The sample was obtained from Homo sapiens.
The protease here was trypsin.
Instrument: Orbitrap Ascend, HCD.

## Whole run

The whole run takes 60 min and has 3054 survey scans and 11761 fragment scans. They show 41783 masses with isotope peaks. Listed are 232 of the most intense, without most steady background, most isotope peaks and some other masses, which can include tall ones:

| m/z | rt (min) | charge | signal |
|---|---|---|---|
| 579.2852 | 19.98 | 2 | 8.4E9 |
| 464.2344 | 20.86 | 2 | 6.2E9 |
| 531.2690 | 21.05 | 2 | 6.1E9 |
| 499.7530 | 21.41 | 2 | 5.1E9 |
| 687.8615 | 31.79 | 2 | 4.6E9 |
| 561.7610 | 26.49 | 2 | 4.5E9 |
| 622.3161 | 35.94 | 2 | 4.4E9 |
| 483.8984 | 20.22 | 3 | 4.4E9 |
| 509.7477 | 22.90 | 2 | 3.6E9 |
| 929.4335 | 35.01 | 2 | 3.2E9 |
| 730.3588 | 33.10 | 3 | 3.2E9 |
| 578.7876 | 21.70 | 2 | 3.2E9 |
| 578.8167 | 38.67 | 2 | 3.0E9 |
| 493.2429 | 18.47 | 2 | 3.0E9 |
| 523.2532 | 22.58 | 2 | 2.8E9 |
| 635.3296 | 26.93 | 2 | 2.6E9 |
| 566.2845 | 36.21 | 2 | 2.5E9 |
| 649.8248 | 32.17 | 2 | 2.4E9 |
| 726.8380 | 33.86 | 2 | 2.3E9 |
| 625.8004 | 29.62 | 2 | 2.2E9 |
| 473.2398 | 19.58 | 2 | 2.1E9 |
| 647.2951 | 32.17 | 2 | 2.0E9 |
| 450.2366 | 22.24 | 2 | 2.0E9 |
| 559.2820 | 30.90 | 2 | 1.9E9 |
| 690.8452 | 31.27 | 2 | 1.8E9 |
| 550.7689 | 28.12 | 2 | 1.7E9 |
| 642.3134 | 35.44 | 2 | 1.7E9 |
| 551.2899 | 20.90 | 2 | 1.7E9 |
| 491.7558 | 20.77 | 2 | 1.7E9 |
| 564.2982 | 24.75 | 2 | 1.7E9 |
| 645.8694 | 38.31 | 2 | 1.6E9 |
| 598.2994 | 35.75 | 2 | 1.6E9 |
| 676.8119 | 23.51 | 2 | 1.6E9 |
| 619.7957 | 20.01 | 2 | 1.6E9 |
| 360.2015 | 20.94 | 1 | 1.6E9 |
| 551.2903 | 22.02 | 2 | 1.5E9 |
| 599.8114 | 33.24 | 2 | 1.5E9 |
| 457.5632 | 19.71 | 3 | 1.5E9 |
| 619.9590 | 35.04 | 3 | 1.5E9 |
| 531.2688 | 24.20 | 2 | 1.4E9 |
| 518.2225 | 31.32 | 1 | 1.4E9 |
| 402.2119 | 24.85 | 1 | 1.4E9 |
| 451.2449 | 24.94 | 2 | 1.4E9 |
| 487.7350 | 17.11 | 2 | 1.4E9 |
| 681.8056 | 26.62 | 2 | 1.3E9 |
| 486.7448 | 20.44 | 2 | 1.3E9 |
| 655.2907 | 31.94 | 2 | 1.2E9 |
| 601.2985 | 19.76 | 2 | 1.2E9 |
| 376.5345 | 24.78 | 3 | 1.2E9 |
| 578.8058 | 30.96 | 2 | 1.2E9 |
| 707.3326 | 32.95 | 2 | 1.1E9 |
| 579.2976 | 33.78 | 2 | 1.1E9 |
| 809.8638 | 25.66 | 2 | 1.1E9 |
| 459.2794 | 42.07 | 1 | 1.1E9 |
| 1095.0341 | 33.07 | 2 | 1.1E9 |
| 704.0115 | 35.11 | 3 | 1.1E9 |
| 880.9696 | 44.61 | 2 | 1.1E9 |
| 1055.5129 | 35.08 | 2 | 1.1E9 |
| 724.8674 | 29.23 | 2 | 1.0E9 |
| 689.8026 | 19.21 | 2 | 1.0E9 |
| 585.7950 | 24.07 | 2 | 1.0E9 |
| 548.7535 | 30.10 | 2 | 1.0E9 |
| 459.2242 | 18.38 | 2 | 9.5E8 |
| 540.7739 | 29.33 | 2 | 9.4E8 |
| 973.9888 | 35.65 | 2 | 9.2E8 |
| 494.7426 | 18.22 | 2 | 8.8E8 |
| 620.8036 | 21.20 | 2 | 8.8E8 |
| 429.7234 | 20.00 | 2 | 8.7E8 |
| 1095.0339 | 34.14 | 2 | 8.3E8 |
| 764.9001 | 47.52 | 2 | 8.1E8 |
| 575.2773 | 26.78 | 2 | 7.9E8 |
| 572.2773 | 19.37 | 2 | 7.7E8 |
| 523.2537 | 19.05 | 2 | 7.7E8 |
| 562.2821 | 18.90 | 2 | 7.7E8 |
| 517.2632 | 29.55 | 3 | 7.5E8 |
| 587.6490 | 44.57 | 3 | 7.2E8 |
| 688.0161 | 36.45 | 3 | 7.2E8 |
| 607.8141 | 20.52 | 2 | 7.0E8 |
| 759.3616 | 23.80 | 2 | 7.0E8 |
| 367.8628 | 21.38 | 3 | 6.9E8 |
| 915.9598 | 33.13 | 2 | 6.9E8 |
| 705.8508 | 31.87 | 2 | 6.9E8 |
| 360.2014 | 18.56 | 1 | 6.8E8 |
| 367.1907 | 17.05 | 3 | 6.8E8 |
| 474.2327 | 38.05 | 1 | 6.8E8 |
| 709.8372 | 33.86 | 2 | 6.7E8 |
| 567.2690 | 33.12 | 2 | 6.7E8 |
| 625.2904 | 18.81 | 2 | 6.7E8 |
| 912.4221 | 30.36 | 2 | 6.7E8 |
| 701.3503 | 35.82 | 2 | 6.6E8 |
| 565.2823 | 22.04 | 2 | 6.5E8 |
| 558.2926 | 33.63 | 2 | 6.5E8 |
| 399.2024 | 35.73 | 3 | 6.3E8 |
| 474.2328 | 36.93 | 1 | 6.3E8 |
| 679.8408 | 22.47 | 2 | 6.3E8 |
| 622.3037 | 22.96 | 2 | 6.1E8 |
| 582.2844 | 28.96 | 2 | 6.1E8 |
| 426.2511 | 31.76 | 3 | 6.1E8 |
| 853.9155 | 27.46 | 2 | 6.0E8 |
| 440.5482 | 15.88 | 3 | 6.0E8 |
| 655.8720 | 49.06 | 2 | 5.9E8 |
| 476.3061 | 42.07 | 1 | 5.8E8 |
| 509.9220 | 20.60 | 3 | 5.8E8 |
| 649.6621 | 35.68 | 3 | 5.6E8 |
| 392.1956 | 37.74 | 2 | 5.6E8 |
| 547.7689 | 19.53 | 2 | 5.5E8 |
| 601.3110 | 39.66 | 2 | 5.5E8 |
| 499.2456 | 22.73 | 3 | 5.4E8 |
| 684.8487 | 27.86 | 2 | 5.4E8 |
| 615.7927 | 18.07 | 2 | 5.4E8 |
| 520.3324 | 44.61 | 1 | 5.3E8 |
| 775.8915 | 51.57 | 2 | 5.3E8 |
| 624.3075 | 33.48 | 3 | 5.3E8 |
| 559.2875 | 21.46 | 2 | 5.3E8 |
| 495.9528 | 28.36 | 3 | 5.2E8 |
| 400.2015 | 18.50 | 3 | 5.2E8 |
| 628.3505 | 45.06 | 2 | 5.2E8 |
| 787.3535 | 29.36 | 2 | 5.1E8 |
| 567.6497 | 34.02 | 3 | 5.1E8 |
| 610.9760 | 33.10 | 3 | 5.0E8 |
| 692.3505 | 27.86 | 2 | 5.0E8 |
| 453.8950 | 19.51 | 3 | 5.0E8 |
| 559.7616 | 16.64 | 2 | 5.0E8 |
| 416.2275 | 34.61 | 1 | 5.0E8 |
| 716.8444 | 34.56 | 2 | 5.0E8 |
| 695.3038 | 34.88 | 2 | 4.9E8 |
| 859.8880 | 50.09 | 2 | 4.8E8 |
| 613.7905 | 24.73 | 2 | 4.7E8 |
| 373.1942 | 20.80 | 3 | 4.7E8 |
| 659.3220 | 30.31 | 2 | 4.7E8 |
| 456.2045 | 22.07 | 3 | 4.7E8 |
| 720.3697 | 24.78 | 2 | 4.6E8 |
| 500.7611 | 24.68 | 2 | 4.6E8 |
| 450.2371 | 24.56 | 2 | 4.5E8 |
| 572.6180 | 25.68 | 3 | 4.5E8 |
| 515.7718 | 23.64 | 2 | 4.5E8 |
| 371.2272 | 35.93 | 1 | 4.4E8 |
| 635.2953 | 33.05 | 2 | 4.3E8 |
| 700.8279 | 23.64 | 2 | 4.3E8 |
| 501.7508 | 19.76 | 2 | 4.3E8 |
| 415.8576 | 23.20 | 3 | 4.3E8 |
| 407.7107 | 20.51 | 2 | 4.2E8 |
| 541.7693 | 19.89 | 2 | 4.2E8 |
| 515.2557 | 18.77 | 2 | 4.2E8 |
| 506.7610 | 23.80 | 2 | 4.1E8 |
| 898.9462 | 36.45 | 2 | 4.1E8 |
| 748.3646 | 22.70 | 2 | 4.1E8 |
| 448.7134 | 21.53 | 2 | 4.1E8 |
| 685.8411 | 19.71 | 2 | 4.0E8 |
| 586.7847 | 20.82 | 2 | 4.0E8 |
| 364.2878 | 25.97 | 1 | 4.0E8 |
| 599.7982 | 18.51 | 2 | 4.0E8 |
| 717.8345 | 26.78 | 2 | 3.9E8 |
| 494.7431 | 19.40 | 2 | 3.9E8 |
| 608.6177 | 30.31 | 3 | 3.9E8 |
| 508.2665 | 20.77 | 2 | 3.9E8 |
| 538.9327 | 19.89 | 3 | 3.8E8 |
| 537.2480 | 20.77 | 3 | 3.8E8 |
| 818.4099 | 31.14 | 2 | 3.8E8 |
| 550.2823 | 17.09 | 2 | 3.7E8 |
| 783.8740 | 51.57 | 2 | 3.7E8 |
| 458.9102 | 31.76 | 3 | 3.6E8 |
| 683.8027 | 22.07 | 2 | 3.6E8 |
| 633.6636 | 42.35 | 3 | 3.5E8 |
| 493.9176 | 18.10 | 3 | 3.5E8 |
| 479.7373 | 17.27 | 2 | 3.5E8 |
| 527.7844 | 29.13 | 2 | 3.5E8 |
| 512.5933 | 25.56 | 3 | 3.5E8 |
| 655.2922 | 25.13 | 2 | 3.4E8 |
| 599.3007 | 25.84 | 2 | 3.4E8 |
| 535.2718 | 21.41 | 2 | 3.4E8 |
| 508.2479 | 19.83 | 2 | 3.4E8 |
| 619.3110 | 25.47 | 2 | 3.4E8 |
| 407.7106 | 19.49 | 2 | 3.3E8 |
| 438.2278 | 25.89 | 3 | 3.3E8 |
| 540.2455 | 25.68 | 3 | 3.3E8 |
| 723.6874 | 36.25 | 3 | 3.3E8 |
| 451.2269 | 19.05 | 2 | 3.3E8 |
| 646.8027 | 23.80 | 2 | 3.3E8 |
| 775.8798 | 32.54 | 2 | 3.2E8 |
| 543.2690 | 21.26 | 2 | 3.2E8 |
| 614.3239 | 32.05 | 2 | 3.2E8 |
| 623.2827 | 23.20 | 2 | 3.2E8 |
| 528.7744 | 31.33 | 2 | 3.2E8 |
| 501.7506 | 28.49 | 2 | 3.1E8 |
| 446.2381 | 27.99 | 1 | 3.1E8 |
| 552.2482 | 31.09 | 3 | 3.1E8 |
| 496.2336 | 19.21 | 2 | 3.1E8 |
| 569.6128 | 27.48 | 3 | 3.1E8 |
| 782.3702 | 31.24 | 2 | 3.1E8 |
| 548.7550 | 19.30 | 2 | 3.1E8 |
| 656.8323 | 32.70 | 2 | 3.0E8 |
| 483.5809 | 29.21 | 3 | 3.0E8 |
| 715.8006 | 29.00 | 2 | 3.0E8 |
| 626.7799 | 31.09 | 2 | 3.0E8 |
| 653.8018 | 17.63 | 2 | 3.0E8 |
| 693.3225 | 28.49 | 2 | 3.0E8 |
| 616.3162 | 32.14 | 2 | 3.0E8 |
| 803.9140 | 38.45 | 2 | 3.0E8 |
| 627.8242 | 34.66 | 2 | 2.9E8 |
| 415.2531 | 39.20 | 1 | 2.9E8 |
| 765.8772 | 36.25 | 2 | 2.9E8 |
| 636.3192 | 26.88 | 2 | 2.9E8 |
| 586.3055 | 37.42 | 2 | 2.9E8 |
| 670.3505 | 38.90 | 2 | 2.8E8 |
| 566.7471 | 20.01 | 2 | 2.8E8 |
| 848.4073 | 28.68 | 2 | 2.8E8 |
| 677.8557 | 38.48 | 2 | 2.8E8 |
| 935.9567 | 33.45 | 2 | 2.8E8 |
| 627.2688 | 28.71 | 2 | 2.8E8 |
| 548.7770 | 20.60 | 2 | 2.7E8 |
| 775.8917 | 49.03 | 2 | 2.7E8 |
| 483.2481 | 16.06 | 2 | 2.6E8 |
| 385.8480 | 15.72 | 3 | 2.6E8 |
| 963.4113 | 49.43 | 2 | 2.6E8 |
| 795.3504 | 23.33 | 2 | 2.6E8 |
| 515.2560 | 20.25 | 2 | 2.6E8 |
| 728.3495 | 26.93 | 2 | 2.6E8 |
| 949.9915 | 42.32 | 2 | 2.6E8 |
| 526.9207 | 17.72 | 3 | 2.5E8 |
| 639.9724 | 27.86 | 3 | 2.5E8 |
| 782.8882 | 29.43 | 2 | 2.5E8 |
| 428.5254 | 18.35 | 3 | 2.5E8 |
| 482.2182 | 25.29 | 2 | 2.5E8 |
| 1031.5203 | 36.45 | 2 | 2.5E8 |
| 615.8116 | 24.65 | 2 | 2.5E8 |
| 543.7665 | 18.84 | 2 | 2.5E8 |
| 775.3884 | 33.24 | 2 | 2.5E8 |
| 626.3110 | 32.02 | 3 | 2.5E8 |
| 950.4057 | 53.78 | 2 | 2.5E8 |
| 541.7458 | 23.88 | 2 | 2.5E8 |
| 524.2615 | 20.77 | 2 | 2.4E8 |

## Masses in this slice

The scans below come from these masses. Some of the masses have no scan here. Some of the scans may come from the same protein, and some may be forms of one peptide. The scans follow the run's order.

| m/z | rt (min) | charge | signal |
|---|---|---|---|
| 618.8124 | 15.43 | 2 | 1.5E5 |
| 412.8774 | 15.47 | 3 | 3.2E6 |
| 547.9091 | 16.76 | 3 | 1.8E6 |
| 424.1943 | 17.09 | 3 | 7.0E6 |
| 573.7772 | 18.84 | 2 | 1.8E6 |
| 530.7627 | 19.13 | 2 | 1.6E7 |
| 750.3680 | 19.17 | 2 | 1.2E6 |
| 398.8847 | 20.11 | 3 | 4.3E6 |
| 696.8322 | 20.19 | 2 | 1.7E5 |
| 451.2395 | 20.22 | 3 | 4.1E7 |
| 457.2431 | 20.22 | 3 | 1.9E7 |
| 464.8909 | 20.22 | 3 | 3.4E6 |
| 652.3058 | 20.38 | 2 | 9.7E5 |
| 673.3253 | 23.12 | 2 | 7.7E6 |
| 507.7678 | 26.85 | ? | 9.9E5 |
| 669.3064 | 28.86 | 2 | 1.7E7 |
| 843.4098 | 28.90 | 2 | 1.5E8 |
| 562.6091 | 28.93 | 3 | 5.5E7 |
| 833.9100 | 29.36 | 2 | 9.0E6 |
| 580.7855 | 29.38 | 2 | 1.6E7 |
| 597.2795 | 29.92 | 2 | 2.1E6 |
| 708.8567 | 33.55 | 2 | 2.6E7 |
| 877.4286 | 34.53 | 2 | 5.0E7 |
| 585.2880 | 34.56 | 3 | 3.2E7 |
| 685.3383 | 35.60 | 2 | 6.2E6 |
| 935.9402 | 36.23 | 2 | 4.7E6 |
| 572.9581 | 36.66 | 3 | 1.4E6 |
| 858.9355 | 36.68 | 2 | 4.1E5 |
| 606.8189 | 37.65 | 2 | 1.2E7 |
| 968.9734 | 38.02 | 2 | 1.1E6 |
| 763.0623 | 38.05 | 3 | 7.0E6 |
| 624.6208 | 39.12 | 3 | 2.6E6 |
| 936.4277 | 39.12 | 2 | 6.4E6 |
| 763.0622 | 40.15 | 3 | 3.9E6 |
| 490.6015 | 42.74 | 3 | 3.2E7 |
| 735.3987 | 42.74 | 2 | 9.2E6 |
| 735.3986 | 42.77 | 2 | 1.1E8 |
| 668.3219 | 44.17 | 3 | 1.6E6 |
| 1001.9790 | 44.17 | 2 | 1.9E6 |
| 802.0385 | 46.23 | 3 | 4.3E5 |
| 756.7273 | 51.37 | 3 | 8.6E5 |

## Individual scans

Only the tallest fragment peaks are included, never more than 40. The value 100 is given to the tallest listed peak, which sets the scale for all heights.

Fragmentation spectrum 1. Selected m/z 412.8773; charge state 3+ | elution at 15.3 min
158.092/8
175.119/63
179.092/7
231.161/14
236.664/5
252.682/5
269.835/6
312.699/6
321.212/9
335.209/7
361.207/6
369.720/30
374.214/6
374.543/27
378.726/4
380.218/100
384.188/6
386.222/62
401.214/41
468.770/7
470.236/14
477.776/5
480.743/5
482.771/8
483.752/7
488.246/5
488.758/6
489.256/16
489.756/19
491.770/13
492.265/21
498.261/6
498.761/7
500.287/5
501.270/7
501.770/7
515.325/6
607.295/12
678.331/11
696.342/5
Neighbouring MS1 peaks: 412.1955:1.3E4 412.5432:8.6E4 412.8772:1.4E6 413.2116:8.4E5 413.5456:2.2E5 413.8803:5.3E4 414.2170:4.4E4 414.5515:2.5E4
Top candidate: [TMTpro]-RAHS[Phospho]PER
Probability: 99%
Source protein: Splicing factor, suppressor of white-apricot homolog (SFSWAP, Q12872)
Annotated peaks:
y1-NH3: 158.092
y1: 175.119
b1^2+: 231.161
b3^2+: 335.209
b4-H3PO4^2+: 369.720
precursor-H3PO4^3+: 380.218
y3-NH3: 384.188
y3: 401.214
y4-H3PO4: 470.236
b6-H3PO4^2+: 482.771
b2-NH3: 515.325
y5-H3PO4: 607.295
y6-H3PO4: 678.331

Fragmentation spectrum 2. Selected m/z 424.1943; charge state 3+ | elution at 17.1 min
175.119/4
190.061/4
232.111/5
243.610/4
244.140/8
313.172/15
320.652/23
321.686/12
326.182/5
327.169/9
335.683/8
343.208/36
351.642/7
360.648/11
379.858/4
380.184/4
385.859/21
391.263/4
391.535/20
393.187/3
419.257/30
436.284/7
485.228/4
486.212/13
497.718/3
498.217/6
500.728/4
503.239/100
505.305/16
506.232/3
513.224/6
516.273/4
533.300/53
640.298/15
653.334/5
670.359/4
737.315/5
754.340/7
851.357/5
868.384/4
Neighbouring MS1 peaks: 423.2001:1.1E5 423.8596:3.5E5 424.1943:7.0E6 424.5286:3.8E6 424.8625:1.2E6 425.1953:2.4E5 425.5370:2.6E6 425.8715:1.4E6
Top candidate: [TMTpro]-NNHC[Carbamidomethyl]VS[Phospho]R
Probability: 99%
Source protein: Lysosomal cholesterol signaling protein (GPR155, Q7Z3F1)
Annotated peaks:
y1: 175.119
y2-H3PO4: 244.140
y5-H3PO4^2+: 320.652
b3-NH3^2+: 327.169
b3^2+: 335.683
y3-H3PO4: 343.208
a1: 391.263
precursor-H3PO4^3+: 391.535
b1: 419.257
y4-H3PO4: 503.239
a2: 505.305
b2-NH3: 516.273
b2: 533.300
y5-H3PO4: 640.298
b3-NH3: 653.334
b3: 670.359
y6-H3PO4: 754.340

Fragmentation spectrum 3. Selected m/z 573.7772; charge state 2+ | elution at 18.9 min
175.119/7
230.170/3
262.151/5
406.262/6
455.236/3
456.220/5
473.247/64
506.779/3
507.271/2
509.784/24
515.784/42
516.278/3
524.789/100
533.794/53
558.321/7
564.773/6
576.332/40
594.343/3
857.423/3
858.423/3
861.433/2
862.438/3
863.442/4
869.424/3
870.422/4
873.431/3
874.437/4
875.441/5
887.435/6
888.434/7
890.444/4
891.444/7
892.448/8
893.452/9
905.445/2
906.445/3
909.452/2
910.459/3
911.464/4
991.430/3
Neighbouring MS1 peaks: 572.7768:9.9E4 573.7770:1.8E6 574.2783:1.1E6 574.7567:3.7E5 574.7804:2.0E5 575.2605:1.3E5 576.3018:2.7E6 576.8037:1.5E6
Top candidate: [TMTpro]-TST[Phospho]PNSR
Probability: 80%
Runners-up: [TMTpro]-TS[Phospho]TPNSR 15%
Localization is not certain.
Source protein: Probable helicase senataxin (SETX, Q7Z333)
Annotated peaks for the first candidate:
y1: 175.119
y2: 262.151
b1: 406.262
y4-H2O: 455.236
y4-NH3: 456.220
y4: 473.247
precursor-H3PO4^2+: 524.789
precursor-H2O^2+: 564.773
b3-H3PO4: 576.332

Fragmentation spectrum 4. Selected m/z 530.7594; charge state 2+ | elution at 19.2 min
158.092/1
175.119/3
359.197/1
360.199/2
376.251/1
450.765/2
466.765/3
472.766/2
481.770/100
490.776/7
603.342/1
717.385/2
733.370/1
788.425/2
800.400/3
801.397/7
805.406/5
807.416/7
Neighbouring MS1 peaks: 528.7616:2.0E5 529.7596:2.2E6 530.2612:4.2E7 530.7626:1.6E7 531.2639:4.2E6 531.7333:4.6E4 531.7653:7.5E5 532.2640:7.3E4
Top candidate: [TMTpro]-ASAS[Phospho]GGAR
Probability: 45%
Runners-up: [TMTpro]-AS[Phospho]ASGGAR 40%; other 15%
Localization is not certain.
Source protein: Zinc finger SWIM domain-containing protein 8 (ZSWIM8, A7E2V4)
Annotated peaks for the first candidate:
y1-NH3: 158.092
y1: 175.119
y4: 360.199
b1: 376.251
precursor-H3PO4^2+: 481.770
b4-H3PO4: 603.342
b6-H3PO4: 717.385
b7-H3PO4: 788.425

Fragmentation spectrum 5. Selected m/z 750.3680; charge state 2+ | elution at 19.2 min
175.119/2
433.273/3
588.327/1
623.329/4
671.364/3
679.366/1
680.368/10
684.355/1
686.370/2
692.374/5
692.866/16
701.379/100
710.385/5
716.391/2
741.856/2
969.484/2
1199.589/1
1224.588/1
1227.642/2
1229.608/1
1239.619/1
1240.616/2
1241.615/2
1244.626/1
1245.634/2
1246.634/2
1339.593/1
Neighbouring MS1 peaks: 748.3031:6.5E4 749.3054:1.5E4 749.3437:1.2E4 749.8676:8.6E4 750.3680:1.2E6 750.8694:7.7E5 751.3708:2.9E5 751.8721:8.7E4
Top candidate: [TMTpro]-QGPET[Phospho]GRQSR
Probability: 45%
Runners-up: [TMTpro]-QGPETGRQS[Phospho]R 45%
Localization is not certain.
Source protein: Radial spoke head protein 4 homolog A (RSPH4A, Q5TD94)
Annotated peaks for the first candidate:
y1: 175.119
b1: 433.273
y6-H3PO4: 686.370
precursor-H3PO4^2+: 701.379
b4: 716.391
precursor-NH3^2+: 741.856
y9-H3PO4: 969.484
b9-H3PO4: 1227.642

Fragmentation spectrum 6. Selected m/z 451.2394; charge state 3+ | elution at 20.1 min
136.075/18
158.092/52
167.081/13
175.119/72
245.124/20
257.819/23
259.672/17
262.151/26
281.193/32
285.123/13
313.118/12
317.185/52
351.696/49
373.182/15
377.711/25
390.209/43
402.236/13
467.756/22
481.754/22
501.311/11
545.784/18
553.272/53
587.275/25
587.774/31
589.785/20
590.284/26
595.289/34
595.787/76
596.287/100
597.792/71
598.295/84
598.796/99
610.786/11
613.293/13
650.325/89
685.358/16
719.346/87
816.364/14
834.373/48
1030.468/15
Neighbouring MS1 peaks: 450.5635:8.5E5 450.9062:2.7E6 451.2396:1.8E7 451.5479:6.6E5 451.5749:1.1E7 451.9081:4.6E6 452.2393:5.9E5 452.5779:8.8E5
Top candidate: [TMTpro]-GRDS[Dehydrated]PYQSR
Probability: 90%
Source protein: Serine/arginine-rich splicing factor 9 (SRSF9, Q13242)
Annotated peaks:
Imm-Y: 136.075
y1-NH3: 158.092
int. S[Dehydrated]P: 167.081
y1: 175.119
y2-NH3: 245.124
b2^2+: 259.672
y2: 262.151
b3^2+: 317.185
b4^2+: 351.696
y3-NH3: 373.182
y3: 390.209
b6^2+: 481.754
b2-NH3: 501.311
b7^2+: 545.784
y4: 553.272
y5: 650.325
b4-NH3: 685.358
y6: 719.346
y7-H2O: 816.364
y7: 834.373

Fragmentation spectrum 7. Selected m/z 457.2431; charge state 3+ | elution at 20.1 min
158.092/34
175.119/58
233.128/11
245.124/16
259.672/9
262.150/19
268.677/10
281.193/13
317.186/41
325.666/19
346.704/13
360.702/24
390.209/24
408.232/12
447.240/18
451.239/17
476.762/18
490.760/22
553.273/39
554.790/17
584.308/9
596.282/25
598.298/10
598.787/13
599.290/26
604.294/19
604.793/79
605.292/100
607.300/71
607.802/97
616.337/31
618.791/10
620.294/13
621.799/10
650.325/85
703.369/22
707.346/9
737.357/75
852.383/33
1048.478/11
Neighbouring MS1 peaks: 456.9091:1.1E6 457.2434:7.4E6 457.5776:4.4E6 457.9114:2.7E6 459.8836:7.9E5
Relative to scan 6, this peptide measures about 18.01 Da heavier. The peaks in common include scan 6's b2^2+, b3^2+, y1, y2, y3, y4 and y5. Shifted by that mass, divided by the ion's charge: scan 6's b4^2+ to 360.702, b6^2+ to 490.760, b7^2+ to 554.790, y6 to 737.357, y7 to 852.383.
Top candidate: [TMTpro]-GRDSPYQSR
Probability: 99%
Source protein: Serine/arginine-rich splicing factor 9 (SRSF9, Q13242)
Annotated peaks:
y1-NH3: 158.092
y1: 175.119
y2-NH3: 245.124
b2^2+: 259.672
y2: 262.150
b3^2+: 317.186
y5^2+: 325.666
b4^2+: 360.702
y3: 390.209
precursor-H2O^3+: 451.239
b6^2+: 490.760
y4: 553.273
b7^2+: 554.790
b3-NH3: 616.337
y5: 650.325
b4-NH3: 703.369
y6: 737.357
y7: 852.383

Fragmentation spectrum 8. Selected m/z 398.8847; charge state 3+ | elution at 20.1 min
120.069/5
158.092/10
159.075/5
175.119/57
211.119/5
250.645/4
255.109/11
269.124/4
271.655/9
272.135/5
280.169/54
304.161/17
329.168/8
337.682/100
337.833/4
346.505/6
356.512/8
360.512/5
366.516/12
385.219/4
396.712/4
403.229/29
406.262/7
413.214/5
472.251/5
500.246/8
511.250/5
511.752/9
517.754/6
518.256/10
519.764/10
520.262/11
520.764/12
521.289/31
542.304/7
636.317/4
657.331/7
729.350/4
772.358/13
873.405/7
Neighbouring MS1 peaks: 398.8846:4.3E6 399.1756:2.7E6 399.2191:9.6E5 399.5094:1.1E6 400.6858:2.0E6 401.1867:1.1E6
Top candidate: [TMTpro]-TDDRVER
Probability: 99%
Source protein: Microsomal glutathione S-transferase 1 (MGST1, P10620)
Annotated peaks:
y1-NH3: 158.092
y1: 175.119
y4-NH3^2+: 271.655
int. DR: 272.135
y4^2+: 280.169
y2: 304.161
y5-NH3^2+: 329.168
y5^2+: 337.682
y3-H2O: 385.219
b4^2+: 396.712
y3: 403.229
b1: 406.262
int. DRVE: 500.246
b2: 521.289
y4-NH3: 542.304
b3: 636.317
y5-NH3: 657.331
y6-NH3: 772.358

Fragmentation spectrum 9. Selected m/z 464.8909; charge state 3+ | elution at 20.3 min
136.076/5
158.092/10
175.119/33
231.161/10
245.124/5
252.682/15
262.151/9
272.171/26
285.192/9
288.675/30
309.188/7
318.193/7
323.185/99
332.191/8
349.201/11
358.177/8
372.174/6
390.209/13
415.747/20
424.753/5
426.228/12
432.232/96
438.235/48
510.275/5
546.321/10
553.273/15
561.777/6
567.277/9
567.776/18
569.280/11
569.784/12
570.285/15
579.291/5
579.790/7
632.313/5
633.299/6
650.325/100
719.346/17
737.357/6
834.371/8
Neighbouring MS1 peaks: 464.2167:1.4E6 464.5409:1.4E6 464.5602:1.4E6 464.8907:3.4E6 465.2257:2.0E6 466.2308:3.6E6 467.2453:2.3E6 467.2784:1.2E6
Compared with scan 7, this peptide measures about 22.94 Da heavier. The peaks in common include that scan's y1, y2, y3, y4 and y5. Moved by the same mass, divided by the ion's charge: that scan's b4^2+ to 372.174 (b3^2+ here).
Top candidate: [TMTpro]-RDS[Phospho]PYQSR
Probability: 99%
Source protein: Serine/arginine-rich splicing factor 9 (SRSF9, Q13242)
Annotated peaks:
Imm-Y: 136.076
y1-NH3: 158.092
y1: 175.119
b1^2+: 231.161
y2-NH3: 245.124
y2: 262.151
b2^2+: 288.675
b3-H3PO4^2+: 323.185
b3^2+: 372.174
y3: 390.209
precursor-H3PO4^3+: 432.232
y4: 553.273
y5-H2O: 632.313
y5-NH3: 633.299
y5: 650.325
y6-H3PO4: 719.346
y7-H3PO4: 834.371

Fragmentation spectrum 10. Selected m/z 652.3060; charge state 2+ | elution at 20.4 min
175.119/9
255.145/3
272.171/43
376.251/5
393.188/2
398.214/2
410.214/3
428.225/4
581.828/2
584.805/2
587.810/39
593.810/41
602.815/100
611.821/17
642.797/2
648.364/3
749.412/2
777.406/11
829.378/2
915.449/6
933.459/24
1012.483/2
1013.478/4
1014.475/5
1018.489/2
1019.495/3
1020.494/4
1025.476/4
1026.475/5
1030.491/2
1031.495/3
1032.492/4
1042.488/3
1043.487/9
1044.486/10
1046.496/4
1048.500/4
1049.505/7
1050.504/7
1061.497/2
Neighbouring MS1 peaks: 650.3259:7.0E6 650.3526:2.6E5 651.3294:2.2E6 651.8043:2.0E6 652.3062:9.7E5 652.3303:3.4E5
Top candidate: [TMTpro]-ATGNESS[Phospho]PR at M+1
Probability: 85%
Runners-up: other 15%
Source protein: Transcription factor TFIIIB component B'' homolog (BDP1, A6H8Y1)
Annotated peaks:
y1: 175.119
y2-NH3: 255.145
y2: 272.171
b1: 376.251
y4-H3PO4: 428.225
precursor-H3PO4^2+: 602.815
precursor-H2O^2+: 642.797
b4: 648.364
a5: 749.412
b5: 777.406
y8-H3PO4: 829.378
b7-H3PO4: 933.459

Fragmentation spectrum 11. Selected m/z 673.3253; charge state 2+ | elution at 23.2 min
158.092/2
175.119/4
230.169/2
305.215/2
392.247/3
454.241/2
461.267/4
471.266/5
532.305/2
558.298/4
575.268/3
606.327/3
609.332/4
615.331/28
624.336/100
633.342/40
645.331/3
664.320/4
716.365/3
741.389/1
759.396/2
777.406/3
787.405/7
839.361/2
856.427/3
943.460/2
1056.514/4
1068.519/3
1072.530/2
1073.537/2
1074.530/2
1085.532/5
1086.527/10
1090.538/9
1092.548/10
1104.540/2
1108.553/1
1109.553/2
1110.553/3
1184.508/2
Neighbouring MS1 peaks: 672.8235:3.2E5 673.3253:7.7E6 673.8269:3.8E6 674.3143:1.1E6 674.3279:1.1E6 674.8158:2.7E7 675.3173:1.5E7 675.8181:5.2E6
Top candidate: [TMTpro]-SS[Phospho]AASSPAAGR
Probability: 95%
Source protein: Transcription factor SOX-4 (SOX4, Q06945)
Annotated peaks:
y1-NH3: 158.092
y1: 175.119
tag ion: 305.215
b1: 392.247
y5-NH3: 454.241
b2-H3PO4: 461.267
y5: 471.266
b3-H3PO4: 532.305
y6: 558.298
precursor-H3PO4^2+: 624.336
y7: 645.331
precursor-H2O^2+: 664.320
y8: 716.365
b6-H3PO4: 777.406
y9: 787.405
y10-H3PO4: 856.427

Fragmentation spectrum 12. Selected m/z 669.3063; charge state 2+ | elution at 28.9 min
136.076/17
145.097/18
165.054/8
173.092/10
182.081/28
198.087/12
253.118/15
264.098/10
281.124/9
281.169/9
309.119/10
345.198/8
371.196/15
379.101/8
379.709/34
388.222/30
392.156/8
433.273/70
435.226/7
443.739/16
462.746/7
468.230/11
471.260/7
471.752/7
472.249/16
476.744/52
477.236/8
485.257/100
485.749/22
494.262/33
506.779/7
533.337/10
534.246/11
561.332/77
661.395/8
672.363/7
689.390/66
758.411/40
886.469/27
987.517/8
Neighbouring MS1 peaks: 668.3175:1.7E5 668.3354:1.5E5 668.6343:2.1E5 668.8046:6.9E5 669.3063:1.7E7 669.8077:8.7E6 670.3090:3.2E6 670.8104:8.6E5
Top candidate: [TMTpro]-QQQS[Phospho]QTAY
Probability: 99%
Source protein: Eukaryotic translation initiation factor 3 subunit C-like protein (EIF3CL, B5ME19) (or a close relative)
Annotated peaks:
Imm-Y: 136.076
int. TA-CO: 145.097
int. TA: 173.092
y1: 182.081
y2: 253.118
b1: 433.273
a2: 533.337
b2: 561.332
a3: 661.395
b3-NH3: 672.363
b3: 689.390
b4-H3PO4: 758.411
b5-H3PO4: 886.469
b6-H3PO4: 987.517

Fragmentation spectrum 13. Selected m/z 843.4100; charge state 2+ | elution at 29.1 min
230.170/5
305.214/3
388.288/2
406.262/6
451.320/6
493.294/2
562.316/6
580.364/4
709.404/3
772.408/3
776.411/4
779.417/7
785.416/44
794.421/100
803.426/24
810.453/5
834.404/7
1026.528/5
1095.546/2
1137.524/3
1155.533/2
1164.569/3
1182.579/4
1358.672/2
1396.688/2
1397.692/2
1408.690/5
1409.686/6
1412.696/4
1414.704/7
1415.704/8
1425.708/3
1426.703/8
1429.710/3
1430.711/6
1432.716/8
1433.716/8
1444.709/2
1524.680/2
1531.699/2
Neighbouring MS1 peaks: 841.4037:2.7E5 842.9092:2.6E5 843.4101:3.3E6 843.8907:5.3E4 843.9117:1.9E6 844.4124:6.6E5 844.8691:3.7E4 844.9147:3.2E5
Top candidate: [TMTpro]-TSS[Phospho]SETEEK[TMTpro]
Probability: 95%
Source protein: CD2-associated protein (CD2AP, Q9Y5K6)
Annotated peaks:
tag ion: 305.214
b1: 406.262
y1: 451.320
b2: 493.294
b3-H3PO4: 562.316
y2: 580.364
y3: 709.404
precursor-H3PO4^2+: 794.421
y4: 810.453
precursor-H2O^2+: 834.404
y6: 1026.528
y7-H3PO4: 1095.546
b8-H3PO4: 1137.524
y8-H3PO4: 1182.579

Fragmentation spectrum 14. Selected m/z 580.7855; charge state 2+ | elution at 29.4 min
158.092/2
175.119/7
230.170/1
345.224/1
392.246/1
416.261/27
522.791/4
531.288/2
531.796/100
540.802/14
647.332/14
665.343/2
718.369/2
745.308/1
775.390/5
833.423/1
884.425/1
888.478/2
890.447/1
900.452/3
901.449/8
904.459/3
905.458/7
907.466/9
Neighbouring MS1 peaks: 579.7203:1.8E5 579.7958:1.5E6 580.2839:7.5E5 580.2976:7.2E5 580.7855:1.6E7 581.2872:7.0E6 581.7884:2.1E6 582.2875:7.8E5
Top candidate: [TMTpro]-SAS[Phospho]DAGIR
Probability: 95%
Runners-up: [TMTpro]-S[Phospho]ASDAGIR 5%
Localization is not certain.
Source protein: SH3 and PX domain-containing protein 2A (SH3PXD2A, Q5TCZ1)
Annotated peaks for the first candidate:
y1-NH3: 158.092
y1: 175.119
y3: 345.224
b1: 392.246
y4: 416.261
y5: 531.288
precursor-H3PO4^2+: 531.796
b4-H3PO4: 647.332
b5-H3PO4: 718.369
b4: 745.308
b6-H3PO4: 775.390
b7-H3PO4: 888.478

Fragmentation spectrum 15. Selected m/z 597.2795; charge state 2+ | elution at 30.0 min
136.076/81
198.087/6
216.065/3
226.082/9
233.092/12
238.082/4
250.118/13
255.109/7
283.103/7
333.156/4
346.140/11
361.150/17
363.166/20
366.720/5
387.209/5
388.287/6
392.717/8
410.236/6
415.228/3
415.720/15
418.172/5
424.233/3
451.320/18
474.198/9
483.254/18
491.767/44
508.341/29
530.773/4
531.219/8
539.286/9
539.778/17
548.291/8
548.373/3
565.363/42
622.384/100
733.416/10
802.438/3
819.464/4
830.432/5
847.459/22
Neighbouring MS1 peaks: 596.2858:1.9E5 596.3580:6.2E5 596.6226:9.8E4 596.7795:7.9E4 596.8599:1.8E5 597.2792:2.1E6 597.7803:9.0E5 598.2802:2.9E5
Top candidate: [Acetyl]-AYS[Phospho]QGGGK[TMTpro]
Probability: 99%
Source protein: Histone deacetylase 2 (HDAC2, Q92769)
Annotated peaks:
Imm-Y: 136.076
b3-H3PO4: 346.140
y6-H3PO4^2+: 410.236
y1: 451.320
b4-H3PO4: 474.198
y7-H3PO4^2+: 491.767
y2: 508.341
b5-H3PO4: 531.219
precursor-H3PO4^2+: 548.291
y3: 565.363
y4: 622.384
y5-NH3: 733.416
y6-H3PO4: 819.464

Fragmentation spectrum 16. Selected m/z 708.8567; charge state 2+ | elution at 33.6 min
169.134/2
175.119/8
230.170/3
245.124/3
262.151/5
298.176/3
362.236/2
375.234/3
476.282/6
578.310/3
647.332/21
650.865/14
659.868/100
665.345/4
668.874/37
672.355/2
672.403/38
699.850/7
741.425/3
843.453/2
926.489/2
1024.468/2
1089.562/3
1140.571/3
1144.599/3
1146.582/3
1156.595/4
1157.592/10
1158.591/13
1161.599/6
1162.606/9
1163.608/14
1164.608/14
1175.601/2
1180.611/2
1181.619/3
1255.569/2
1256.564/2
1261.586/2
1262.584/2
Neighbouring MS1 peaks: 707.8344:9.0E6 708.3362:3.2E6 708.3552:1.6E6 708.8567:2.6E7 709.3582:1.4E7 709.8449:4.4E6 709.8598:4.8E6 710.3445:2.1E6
Top candidate: [TMTpro]-GSES[Phospho]PVTISR
Probability: 99%
Source protein: Isoform alpha of Phosphatidylinositol 3,4,5-trisphosphate 3-phosphatase and dual-specificity protein phosphatase PTEN (PTEN, P60484-2)
Annotated peaks:
y1: 175.119
y2-NH3: 245.124
y2: 262.151
int. PVT: 298.176
b1: 362.236
y3: 375.234
y4: 476.282
b3: 578.310
b4-H3PO4: 647.332
precursor-H3PO4^2+: 659.868
y6: 672.403
precursor-H2O^2+: 699.850
y7-H3PO4: 741.425
b6-H3PO4: 843.453
b7-H2O: 1024.468

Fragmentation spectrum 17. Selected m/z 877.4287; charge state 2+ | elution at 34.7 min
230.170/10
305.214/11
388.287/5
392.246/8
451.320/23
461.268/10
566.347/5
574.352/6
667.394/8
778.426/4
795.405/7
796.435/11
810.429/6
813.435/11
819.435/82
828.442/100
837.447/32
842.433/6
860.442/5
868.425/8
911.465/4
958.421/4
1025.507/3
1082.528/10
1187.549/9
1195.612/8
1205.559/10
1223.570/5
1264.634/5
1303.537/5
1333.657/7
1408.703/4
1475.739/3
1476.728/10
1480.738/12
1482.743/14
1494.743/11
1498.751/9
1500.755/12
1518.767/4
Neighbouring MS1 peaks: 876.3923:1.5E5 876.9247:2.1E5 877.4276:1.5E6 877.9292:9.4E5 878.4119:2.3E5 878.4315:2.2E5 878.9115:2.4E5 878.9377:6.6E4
Top candidate: [TMTpro]-SS[Phospho]LGNDETDK[TMTpro]
Probability: 99%
Source protein: Isoform 2 of Protein cordon-bleu (COBL, O75128-2) (or a close relative)
Annotated peaks:
tag ion: 305.214
b1: 392.246
y1: 451.320
b2-H3PO4: 461.268
y2: 566.347
b3-H3PO4: 574.352
y3: 667.394
y4-H2O: 778.426
y4: 796.435
precursor-H3PO4^2+: 828.442
b6-H3PO4: 860.442
precursor-H2O^2+: 868.425
y5: 911.465
b6: 958.421
y6: 1025.507
y7: 1082.528
y8: 1195.612
b9-H3PO4: 1205.559
y9-H3PO4: 1264.634
b9: 1303.537

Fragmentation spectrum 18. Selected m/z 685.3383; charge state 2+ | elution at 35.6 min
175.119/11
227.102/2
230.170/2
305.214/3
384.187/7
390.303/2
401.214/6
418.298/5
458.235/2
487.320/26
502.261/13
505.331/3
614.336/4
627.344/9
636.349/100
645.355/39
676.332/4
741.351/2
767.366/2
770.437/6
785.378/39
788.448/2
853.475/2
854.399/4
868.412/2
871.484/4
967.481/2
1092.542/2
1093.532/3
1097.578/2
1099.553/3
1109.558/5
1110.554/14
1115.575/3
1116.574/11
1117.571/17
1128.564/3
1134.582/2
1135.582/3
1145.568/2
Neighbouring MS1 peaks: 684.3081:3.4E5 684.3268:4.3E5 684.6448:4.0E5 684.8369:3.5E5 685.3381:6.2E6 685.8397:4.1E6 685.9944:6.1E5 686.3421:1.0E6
Top candidate: [TMTpro]-LS[Phospho]PGETPER
Probability: 99%
Source protein: Phostensin (PPP1R18, Q6NYC8)
Annotated peaks:
y1: 175.119
int. PE: 227.102
tag ion: 305.214
y3-NH3: 384.187
a1: 390.303
y3: 401.214
b1: 418.298
b2-H3PO4: 487.320
y4: 502.261
precursor-H3PO4^2+: 636.349
precursor-H2O^2+: 676.332
y7-H2O: 767.366
b5-H3PO4: 770.437
y7: 785.378
y8-H3PO4: 854.399
b5: 868.412
b6-H3PO4: 871.484
b8-H3PO4: 1097.578

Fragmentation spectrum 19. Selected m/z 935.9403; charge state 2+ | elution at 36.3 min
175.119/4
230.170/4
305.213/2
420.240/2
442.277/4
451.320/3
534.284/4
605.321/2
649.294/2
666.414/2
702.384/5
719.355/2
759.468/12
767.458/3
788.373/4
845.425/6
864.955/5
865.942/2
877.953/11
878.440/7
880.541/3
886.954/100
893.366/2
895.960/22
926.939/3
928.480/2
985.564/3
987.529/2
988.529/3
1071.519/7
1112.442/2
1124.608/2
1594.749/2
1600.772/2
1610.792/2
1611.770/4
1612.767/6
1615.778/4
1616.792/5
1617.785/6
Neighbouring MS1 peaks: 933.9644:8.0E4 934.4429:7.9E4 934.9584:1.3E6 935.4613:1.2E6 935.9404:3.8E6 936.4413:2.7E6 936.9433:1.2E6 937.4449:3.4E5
Top candidate: [TMTpro]-S[Phospho]C[Carbamidomethyl]DEDLTSQK[TMTpro]
Probability: 99%
Source protein: Disks large homolog 5 (DLG5, Q8TDM6)
Annotated peaks:
tag ion: 305.213
y1: 451.320
b3-H3PO4: 649.294
y3: 666.414
y4: 767.458
y5: 880.541
precursor-H3PO4^2+: 886.954
b5-H3PO4: 893.366
precursor-H2O^2+: 926.939
y7: 1124.608

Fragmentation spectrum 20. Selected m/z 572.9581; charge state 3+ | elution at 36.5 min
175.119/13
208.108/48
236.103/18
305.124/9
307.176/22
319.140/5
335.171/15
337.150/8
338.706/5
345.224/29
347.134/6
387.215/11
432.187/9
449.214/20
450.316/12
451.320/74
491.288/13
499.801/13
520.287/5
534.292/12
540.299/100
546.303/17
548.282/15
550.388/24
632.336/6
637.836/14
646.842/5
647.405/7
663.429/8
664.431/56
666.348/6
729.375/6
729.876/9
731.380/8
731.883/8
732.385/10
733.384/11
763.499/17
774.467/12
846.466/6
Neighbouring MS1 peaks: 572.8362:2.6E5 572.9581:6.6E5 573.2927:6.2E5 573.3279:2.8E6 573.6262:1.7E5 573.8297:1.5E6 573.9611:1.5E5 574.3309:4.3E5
Top candidate: [TMTpro]-RNES[Phospho]LTATDGLR
Probability: 99%
Source protein: SH3 and PX domain-containing protein 2A (SH3PXD2A, Q5TCZ1)
Annotated peaks:
y1: 175.119
y3: 345.224
b4-H3PO4^2+: 387.215
precursor-H3PO4^3+: 540.299
y6: 632.336
b9-H3PO4^2+: 637.836
b10-H3PO4^2+: 666.348
y7: 733.384
y8: 846.466

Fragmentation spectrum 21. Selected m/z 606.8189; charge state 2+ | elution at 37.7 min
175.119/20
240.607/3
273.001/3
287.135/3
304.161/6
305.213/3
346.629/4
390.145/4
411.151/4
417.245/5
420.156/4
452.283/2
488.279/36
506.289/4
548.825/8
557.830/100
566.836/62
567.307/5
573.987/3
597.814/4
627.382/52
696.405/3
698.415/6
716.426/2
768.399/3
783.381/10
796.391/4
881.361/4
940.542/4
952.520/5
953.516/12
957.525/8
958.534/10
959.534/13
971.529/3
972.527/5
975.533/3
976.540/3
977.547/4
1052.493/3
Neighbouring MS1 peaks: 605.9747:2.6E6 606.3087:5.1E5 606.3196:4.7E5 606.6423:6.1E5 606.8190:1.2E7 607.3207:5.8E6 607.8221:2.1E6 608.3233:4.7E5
Top candidate: [TMTpro]-NS[Phospho]PLLER
Probability: 99%
Source protein: Serine/threonine-protein kinase MARK2 (MARK2, Q7KZI7)
Annotated peaks:
y1: 175.119
y2-NH3: 287.135
y2: 304.161
tag ion: 305.213
y3: 417.245
b2-H3PO4: 488.279
precursor-H3PO4^2+: 557.830
precursor-H2O^2+: 597.814
y5: 627.382
y6-H3PO4: 696.405
b4-H3PO4: 698.415
a4: 768.399
b4: 796.391
b6-H3PO4: 940.542

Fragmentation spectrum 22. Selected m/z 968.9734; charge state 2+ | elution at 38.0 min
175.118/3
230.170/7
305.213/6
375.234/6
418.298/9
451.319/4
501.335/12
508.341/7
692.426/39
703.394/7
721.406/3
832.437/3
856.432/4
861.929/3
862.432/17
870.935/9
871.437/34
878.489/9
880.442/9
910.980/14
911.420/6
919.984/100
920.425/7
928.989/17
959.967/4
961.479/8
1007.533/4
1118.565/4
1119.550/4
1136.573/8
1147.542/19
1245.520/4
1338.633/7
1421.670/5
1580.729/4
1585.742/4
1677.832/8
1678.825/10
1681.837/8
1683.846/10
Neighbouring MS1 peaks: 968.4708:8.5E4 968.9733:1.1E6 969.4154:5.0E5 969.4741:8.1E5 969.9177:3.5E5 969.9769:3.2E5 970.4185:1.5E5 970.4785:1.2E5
Top candidate: [TMTpro]-LT[Phospho]SDEEGEPSGK[TMTpro]
Probability: 95%
Source protein: RNA polymerase-associated protein LEO1 (LEO1, Q8WVC0)
Annotated peaks:
tag ion: 305.213
b1: 418.298
y1: 451.319
b2-H3PO4: 501.335
y2: 508.341
y4: 692.426
b4-H3PO4: 703.394
b5-H3PO4: 832.437
y6: 878.489
precursor-H3PO4^2+: 919.984
precursor-H2O^2+: 959.967
b6-H3PO4: 961.479
y7: 1007.533
y8-H2O: 1118.565
y8-NH3: 1119.550
y8: 1136.573
b8-H3PO4: 1147.542
b8: 1245.520
y10: 1338.633
y11-H3PO4: 1421.670

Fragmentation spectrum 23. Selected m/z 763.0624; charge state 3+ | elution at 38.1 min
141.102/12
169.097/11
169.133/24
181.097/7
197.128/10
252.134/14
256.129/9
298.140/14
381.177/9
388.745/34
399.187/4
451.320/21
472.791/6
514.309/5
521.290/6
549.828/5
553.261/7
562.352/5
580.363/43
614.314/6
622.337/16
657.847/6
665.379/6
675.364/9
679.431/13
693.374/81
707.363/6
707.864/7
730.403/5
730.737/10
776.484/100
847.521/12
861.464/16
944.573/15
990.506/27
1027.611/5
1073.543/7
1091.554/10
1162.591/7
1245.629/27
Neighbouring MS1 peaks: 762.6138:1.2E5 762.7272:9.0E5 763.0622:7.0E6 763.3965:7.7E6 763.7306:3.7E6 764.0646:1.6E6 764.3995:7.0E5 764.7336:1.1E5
Top candidate: [TMTpro]-SETAPAETAT[Phospho]PAPVEK[TMTpro]
Probability: 99%
Source protein: Histone H1.5 (H1-5, P16401)
Annotated peaks:
int. AP-CO: 141.102
int. AP: 169.097
int. PV-CO: 169.133
int. PV: 197.128
int. PAE: 298.140
y4^2+: 388.745
int. ETAP: 399.187
y1: 451.320
y6^2+: 472.791
y7-H3PO4^2+: 514.309
b2: 521.290
y8-H3PO4^2+: 549.828
y2-H2O: 562.352
y2: 580.363
b3: 622.337
a4: 665.379
b4-H2O: 675.364
y3: 679.431
b4: 693.374
precursor-H3PO4^3+: 730.403
precursor-H3PO4^3+ M+1: 730.737
y4: 776.484
y5: 847.521
b6: 861.464
y6: 944.573
b7: 990.506
y7-H3PO4: 1027.611
b8-H2O: 1073.543
b8: 1091.554
b9: 1162.591
b10-H3PO4: 1245.629

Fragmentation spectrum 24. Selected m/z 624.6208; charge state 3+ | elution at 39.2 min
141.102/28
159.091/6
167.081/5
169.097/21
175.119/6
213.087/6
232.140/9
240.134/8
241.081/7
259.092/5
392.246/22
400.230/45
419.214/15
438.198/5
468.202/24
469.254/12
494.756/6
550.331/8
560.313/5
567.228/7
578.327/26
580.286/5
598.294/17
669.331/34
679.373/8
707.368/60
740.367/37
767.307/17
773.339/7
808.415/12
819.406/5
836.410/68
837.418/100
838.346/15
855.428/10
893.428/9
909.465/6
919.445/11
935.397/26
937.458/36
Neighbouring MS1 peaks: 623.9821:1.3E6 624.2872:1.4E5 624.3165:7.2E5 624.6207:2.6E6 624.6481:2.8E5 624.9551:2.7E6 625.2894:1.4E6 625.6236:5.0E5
Top candidate: [TMTpro]-SWEETPAAES[Phospho]PAGR
Probability: 99%
Source protein: Zinc finger and BTB domain-containing protein 4 (ZBTB4, Q9P1Z0)
Annotated peaks:
int. PA-CO: 141.102
Imm-W: 159.091
int. PA: 169.097
y1: 175.119
y2: 232.140
int. PAA: 240.134
int. EE-H2O: 241.081
int. EE: 259.092
b1: 392.246
y4: 400.230
y9-H3PO4^2+: 419.214
y9^2+: 468.202
y5-H3PO4: 469.254
a2: 550.331
b2-H2O: 560.313
y5: 567.228
b2: 578.327
y6-H3PO4: 598.294
y7-H3PO4: 669.331
a3: 679.373
b3: 707.368
y8-H3PO4: 740.367
y7: 767.307
a4: 808.415
b4: 836.410
y9-H3PO4: 837.418
y8: 838.346
a5: 909.465
b5-H2O: 919.445
y9: 935.397
b5: 937.458

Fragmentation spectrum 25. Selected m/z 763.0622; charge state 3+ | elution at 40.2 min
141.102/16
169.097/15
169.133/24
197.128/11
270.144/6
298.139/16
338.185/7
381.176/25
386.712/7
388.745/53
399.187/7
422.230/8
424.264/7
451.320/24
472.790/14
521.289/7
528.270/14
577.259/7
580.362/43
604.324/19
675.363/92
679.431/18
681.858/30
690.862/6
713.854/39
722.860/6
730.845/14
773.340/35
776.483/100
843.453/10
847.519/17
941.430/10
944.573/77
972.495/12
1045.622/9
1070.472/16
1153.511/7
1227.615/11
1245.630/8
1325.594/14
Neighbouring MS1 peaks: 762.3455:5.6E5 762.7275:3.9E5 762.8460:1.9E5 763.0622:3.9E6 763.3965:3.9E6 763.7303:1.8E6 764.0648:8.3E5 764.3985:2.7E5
The same precursor as scan 23, but 2 min later. A modification may sit on another residue here, which would move the fragments between the two sites. The peaks in common include scan 23's y1, y2, y3, y4, y4^2+, y5, y6 and y6^2+.
Top candidate: [TMTpro]-SET[Phospho]APAETATPAPVEK[TMTpro]
Probability: 95%
Source protein: Histone H1.5 (H1-5, P16401)
Annotated peaks:
int. AP-CO: 141.102
int. AP: 169.097
int. PV-CO: 169.133
int. PV: 197.128
int. ATP: 270.144
int. PAE: 298.139
y4^2+: 388.745
int. PAET: 399.187
y5^2+: 424.264
y1: 451.320
y6^2+: 472.790
b2: 521.289
y2: 580.362
b3-H3PO4: 604.324
b4-H3PO4: 675.363
y3: 679.431
b4: 773.340
y4: 776.483
b6-H3PO4: 843.453
y5: 847.519
b6: 941.430
y6: 944.573
b7-H3PO4: 972.495
y7: 1045.622
b7: 1070.472
b8-H2O: 1153.511
b10-H3PO4: 1245.630
b10-H2O: 1325.594

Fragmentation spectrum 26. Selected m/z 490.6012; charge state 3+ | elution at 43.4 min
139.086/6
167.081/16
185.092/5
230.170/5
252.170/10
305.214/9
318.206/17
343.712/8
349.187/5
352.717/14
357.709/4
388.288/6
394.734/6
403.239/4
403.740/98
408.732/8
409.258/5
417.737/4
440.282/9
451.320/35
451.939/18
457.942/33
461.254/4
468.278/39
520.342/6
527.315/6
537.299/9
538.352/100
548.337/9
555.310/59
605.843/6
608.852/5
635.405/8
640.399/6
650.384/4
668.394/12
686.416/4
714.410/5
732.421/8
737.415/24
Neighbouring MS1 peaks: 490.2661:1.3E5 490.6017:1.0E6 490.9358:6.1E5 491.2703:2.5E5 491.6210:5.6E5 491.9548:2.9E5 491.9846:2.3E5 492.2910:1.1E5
Top candidate: [TMTpro]-YSLS[Phospho]PSK[TMTpro]
Probability: 99%
Source protein: E3 SUMO-protein ligase RanBP2 (RANBP2, P49792) (or a close relative)
Annotated peaks:
int. PS-H2O: 167.081
int. PS: 185.092
tag ion: 305.214
y3^2+: 318.206
y4-H3PO4^2+: 352.717
y5-H3PO4^2+: 409.258
a1: 440.282
y1: 451.320
precursor-H3PO4^3+: 457.942
b1: 468.278
y2-H2O: 520.342
a2: 527.315
b2-H2O: 537.299
y2: 538.352
b2: 555.310
y3: 635.405
a3: 640.399
b3-H2O: 650.384
b3: 668.394
b4-H3PO4: 737.415

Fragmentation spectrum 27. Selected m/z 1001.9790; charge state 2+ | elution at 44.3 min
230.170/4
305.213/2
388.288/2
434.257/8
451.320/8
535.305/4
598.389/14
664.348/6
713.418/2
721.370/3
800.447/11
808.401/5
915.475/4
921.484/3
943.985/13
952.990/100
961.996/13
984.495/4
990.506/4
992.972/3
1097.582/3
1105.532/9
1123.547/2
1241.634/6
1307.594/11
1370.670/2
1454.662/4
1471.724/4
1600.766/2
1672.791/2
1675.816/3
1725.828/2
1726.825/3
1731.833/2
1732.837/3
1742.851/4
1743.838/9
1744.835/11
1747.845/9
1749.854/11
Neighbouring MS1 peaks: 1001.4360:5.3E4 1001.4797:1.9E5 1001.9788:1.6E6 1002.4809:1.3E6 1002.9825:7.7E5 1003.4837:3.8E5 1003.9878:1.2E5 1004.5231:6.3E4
Top candidate: [TMTpro]-ETEGSLS[Phospho]DSDFK[TMTpro]
Probability: 99%
Source protein: Iroquois-class homeodomain protein IRX-5 (IRX5, P78411)
Annotated peaks:
tag ion: 305.213
b1: 434.257
y1: 451.320
b2: 535.305
y2: 598.389
b3: 664.348
y3: 713.418
b4: 721.370
y4: 800.447
b5: 808.401
y5: 915.475
b6: 921.484
precursor-H3PO4^2+: 952.990
y6-H3PO4: 984.495
b7-H3PO4: 990.506
precursor-H2O^2+: 992.972
y7-H3PO4: 1097.582
b8-H3PO4: 1105.532
y9-H3PO4: 1241.634
b10-H3PO4: 1307.594
y10-H3PO4: 1370.670
b11-H3PO4: 1454.662
y11-H3PO4: 1471.724

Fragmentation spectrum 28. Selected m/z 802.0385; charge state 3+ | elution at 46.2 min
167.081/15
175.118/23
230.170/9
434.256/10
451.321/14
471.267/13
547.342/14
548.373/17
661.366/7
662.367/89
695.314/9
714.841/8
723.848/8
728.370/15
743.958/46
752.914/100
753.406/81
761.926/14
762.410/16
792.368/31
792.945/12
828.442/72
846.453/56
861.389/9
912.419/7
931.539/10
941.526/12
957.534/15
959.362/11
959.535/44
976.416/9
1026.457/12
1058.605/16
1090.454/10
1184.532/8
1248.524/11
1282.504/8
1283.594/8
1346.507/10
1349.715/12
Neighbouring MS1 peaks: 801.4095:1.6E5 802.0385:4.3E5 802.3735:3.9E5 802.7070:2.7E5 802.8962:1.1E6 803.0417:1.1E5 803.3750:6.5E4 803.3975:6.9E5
Top candidate: [TMTpro]-ELDPSLVSANDS[Phospho]PSGM[Oxidation]QTR
Probability: 99%
Source protein: Telomere-associated protein RIF1 (RIF1, Q5UIP0)
Annotated peaks:
y1: 175.118
b1: 434.256
b2: 547.342
b3: 662.367
y6: 695.314
y7-CH4SO: 728.370
y7: 792.368
b5-H2O: 828.442
b5: 846.453
y8-H3PO4: 861.389
a6: 931.539
b6-H2O: 941.526
y8: 959.362
b6: 959.535
y9-H3PO4: 976.416
b7: 1058.605
y10-H3PO4: 1090.454
y12-H3PO4: 1248.524
y12-CH4SO: 1282.504
y12: 1346.507

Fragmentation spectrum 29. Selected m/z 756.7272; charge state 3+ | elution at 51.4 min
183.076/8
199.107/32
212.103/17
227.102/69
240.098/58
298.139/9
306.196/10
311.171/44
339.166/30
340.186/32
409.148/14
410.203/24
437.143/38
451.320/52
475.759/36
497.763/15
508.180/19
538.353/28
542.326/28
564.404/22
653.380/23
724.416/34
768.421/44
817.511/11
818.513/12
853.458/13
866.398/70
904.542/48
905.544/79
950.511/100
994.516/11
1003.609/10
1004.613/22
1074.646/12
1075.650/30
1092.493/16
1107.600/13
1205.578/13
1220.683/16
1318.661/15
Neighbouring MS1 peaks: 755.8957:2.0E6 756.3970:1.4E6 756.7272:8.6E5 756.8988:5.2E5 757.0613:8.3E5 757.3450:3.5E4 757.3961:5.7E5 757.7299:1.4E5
Top candidate: [TMTpro]-PAS[Phospho]PEPELLPEADSK[TMTpro]
Probability: 99%
Source protein: Isoform 2 of Kinesin-like protein KIF1A (KIF1A, Q12756-2) (or a close relative)
Annotated peaks:
int. PE-CO: 199.107
int. PE: 227.102
int. PEA: 298.139
int. PEL: 340.186
y1: 451.320
y6^2+: 475.759
y2: 538.353
b3-H3PO4: 542.326
y3: 653.380
y4: 724.416
b5-H3PO4: 768.421
y5: 853.458
b5: 866.398
y6: 950.511
b7-H3PO4: 994.516
b7: 1092.493
b8-H3PO4: 1107.600
b8: 1205.578
b9-H3PO4: 1220.683
b9: 1318.661

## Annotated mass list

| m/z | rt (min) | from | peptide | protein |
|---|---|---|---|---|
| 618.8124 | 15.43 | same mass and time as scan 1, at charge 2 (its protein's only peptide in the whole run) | [TMTpro]-RAHS[Phospho]PER | SFSWAP (rests on one peptide) |
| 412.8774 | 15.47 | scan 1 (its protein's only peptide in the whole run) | [TMTpro]-RAHS[Phospho]PER | SFSWAP (rests on one peptide) |
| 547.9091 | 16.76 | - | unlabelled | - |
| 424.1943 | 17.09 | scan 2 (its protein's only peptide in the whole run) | [TMTpro]-NNHC[Carbamidomethyl]VS[Phospho]R | GPR155 (rests on one peptide) |
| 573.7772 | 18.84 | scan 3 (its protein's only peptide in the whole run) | [TMTpro]-TST[Phospho]PNSR (site uncertain) | SETX (rests on one peptide) |
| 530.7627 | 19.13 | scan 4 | [TMTpro]-ASAS[Phospho]GGAR (site uncertain) | ZSWIM8 |
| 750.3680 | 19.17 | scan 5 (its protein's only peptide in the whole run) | [TMTpro]-QGPET[Phospho]GRQSR (site uncertain) | RSPH4A (rests on one peptide) |
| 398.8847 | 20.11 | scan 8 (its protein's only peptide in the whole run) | [TMTpro]-TDDRVER | MGST1 (rests on one peptide) |
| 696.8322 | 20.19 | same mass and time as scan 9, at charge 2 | [TMTpro]-RDS[Phospho]PYQSR | SRSF9 |
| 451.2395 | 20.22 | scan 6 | [TMTpro]-GRDS[Dehydrated]PYQSR | SRSF9 |
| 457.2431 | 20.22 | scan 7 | [TMTpro]-GRDSPYQSR | SRSF9 |
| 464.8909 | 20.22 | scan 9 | [TMTpro]-RDS[Phospho]PYQSR | SRSF9 |
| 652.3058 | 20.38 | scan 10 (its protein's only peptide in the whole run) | [TMTpro]-ATGNESS[Phospho]PR at M+1 | BDP1 (rests on one peptide) |
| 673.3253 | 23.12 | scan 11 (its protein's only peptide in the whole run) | [TMTpro]-SS[Phospho]AASSPAAGR | SOX4 (rests on one peptide) |
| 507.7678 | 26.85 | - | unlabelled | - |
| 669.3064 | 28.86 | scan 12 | [TMTpro]-QQQS[Phospho]QTAY | EIF3CL (or a close relative) |
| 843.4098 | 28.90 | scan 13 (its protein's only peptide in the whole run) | [TMTpro]-TSS[Phospho]SETEEK[TMTpro] | CD2AP (rests on one peptide) |
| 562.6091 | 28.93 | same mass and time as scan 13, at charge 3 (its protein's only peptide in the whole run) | [TMTpro]-TSS[Phospho]SETEEK[TMTpro] | CD2AP (rests on one peptide) |
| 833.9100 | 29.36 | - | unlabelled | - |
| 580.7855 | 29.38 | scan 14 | [TMTpro]-SAS[Phospho]DAGIR (site uncertain) | SH3PXD2A |
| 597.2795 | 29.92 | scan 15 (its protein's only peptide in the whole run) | [Acetyl]-AYS[Phospho]QGGGK[TMTpro] | HDAC2 (rests on one peptide) |
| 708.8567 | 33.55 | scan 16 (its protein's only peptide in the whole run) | [TMTpro]-GSES[Phospho]PVTISR | PTEN (rests on one peptide) |
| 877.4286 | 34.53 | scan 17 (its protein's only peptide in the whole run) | [TMTpro]-SS[Phospho]LGNDETDK[TMTpro] | COBL (or a close relative) (rests on one peptide) |
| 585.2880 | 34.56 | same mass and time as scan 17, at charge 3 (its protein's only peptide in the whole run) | [TMTpro]-SS[Phospho]LGNDETDK[TMTpro] | COBL (or a close relative) (rests on one peptide) |
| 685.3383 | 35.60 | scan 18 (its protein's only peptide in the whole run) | [TMTpro]-LS[Phospho]PGETPER | PPP1R18 (rests on one peptide) |
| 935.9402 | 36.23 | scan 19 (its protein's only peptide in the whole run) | [TMTpro]-S[Phospho]C[Carbamidomethyl]DEDLTSQK[TMTpro] | DLG5 (rests on one peptide) |
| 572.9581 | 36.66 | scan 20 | [TMTpro]-RNES[Phospho]LTATDGLR | SH3PXD2A |
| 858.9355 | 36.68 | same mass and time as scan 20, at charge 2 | [TMTpro]-RNES[Phospho]LTATDGLR | SH3PXD2A |
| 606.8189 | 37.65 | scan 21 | [TMTpro]-NS[Phospho]PLLER | MARK2 |
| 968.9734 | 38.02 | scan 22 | [TMTpro]-LT[Phospho]SDEEGEPSGK[TMTpro] | LEO1 |
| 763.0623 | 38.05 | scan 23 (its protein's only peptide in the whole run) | [TMTpro]-SETAPAETAT[Phospho]PAPVEK[TMTpro] | H1-5 (rests on one peptide) |
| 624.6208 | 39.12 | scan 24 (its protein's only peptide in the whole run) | [TMTpro]-SWEETPAAES[Phospho]PAGR | ZBTB4 (rests on one peptide) |
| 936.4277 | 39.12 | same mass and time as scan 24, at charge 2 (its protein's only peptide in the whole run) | [TMTpro]-SWEETPAAES[Phospho]PAGR | ZBTB4 (rests on one peptide) |
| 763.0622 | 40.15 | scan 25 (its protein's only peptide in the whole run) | [TMTpro]-SET[Phospho]APAETATPAPVEK[TMTpro] | H1-5 (rests on one peptide) |
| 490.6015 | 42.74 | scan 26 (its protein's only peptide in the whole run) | [TMTpro]-YSLS[Phospho]PSK[TMTpro] | RANBP2 (or a close relative) (rests on one peptide) |
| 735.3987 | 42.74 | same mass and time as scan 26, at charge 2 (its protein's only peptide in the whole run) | [TMTpro]-YSLS[Phospho]PSK[TMTpro] | RANBP2 (or a close relative) (rests on one peptide) |
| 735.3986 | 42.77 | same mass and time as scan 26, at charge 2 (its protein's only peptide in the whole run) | [TMTpro]-YSLS[Phospho]PSK[TMTpro] | RANBP2 (or a close relative) (rests on one peptide) |
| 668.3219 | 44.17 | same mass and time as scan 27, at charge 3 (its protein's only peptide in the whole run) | [TMTpro]-ETEGSLS[Phospho]DSDFK[TMTpro] | IRX5 (rests on one peptide) |
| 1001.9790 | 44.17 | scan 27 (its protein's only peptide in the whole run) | [TMTpro]-ETEGSLS[Phospho]DSDFK[TMTpro] | IRX5 (rests on one peptide) |
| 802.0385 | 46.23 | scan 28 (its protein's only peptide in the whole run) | [TMTpro]-ELDPSLVSANDS[Phospho]PSGM[Oxidation]QTR | RIF1 (rests on one peptide) |
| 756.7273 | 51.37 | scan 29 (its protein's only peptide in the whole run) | [TMTpro]-PAS[Phospho]PEPELLPEADSK[TMTpro] | KIF1A (or a close relative) (rests on one peptide) |

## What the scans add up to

- Scans 6, 7 and 9: 2 peptides of Serine/arginine-rich splicing factor 9 (SRSF9, Q13242). These scans cover residues 201-209 of its 221 residues.
- Scans 14 and 20: 2 peptides of SH3 and PX domain-containing protein 2A (SH3PXD2A, Q5TCZ1). These scans cover residues 722-729 and 999-1010 of its 1133 residues.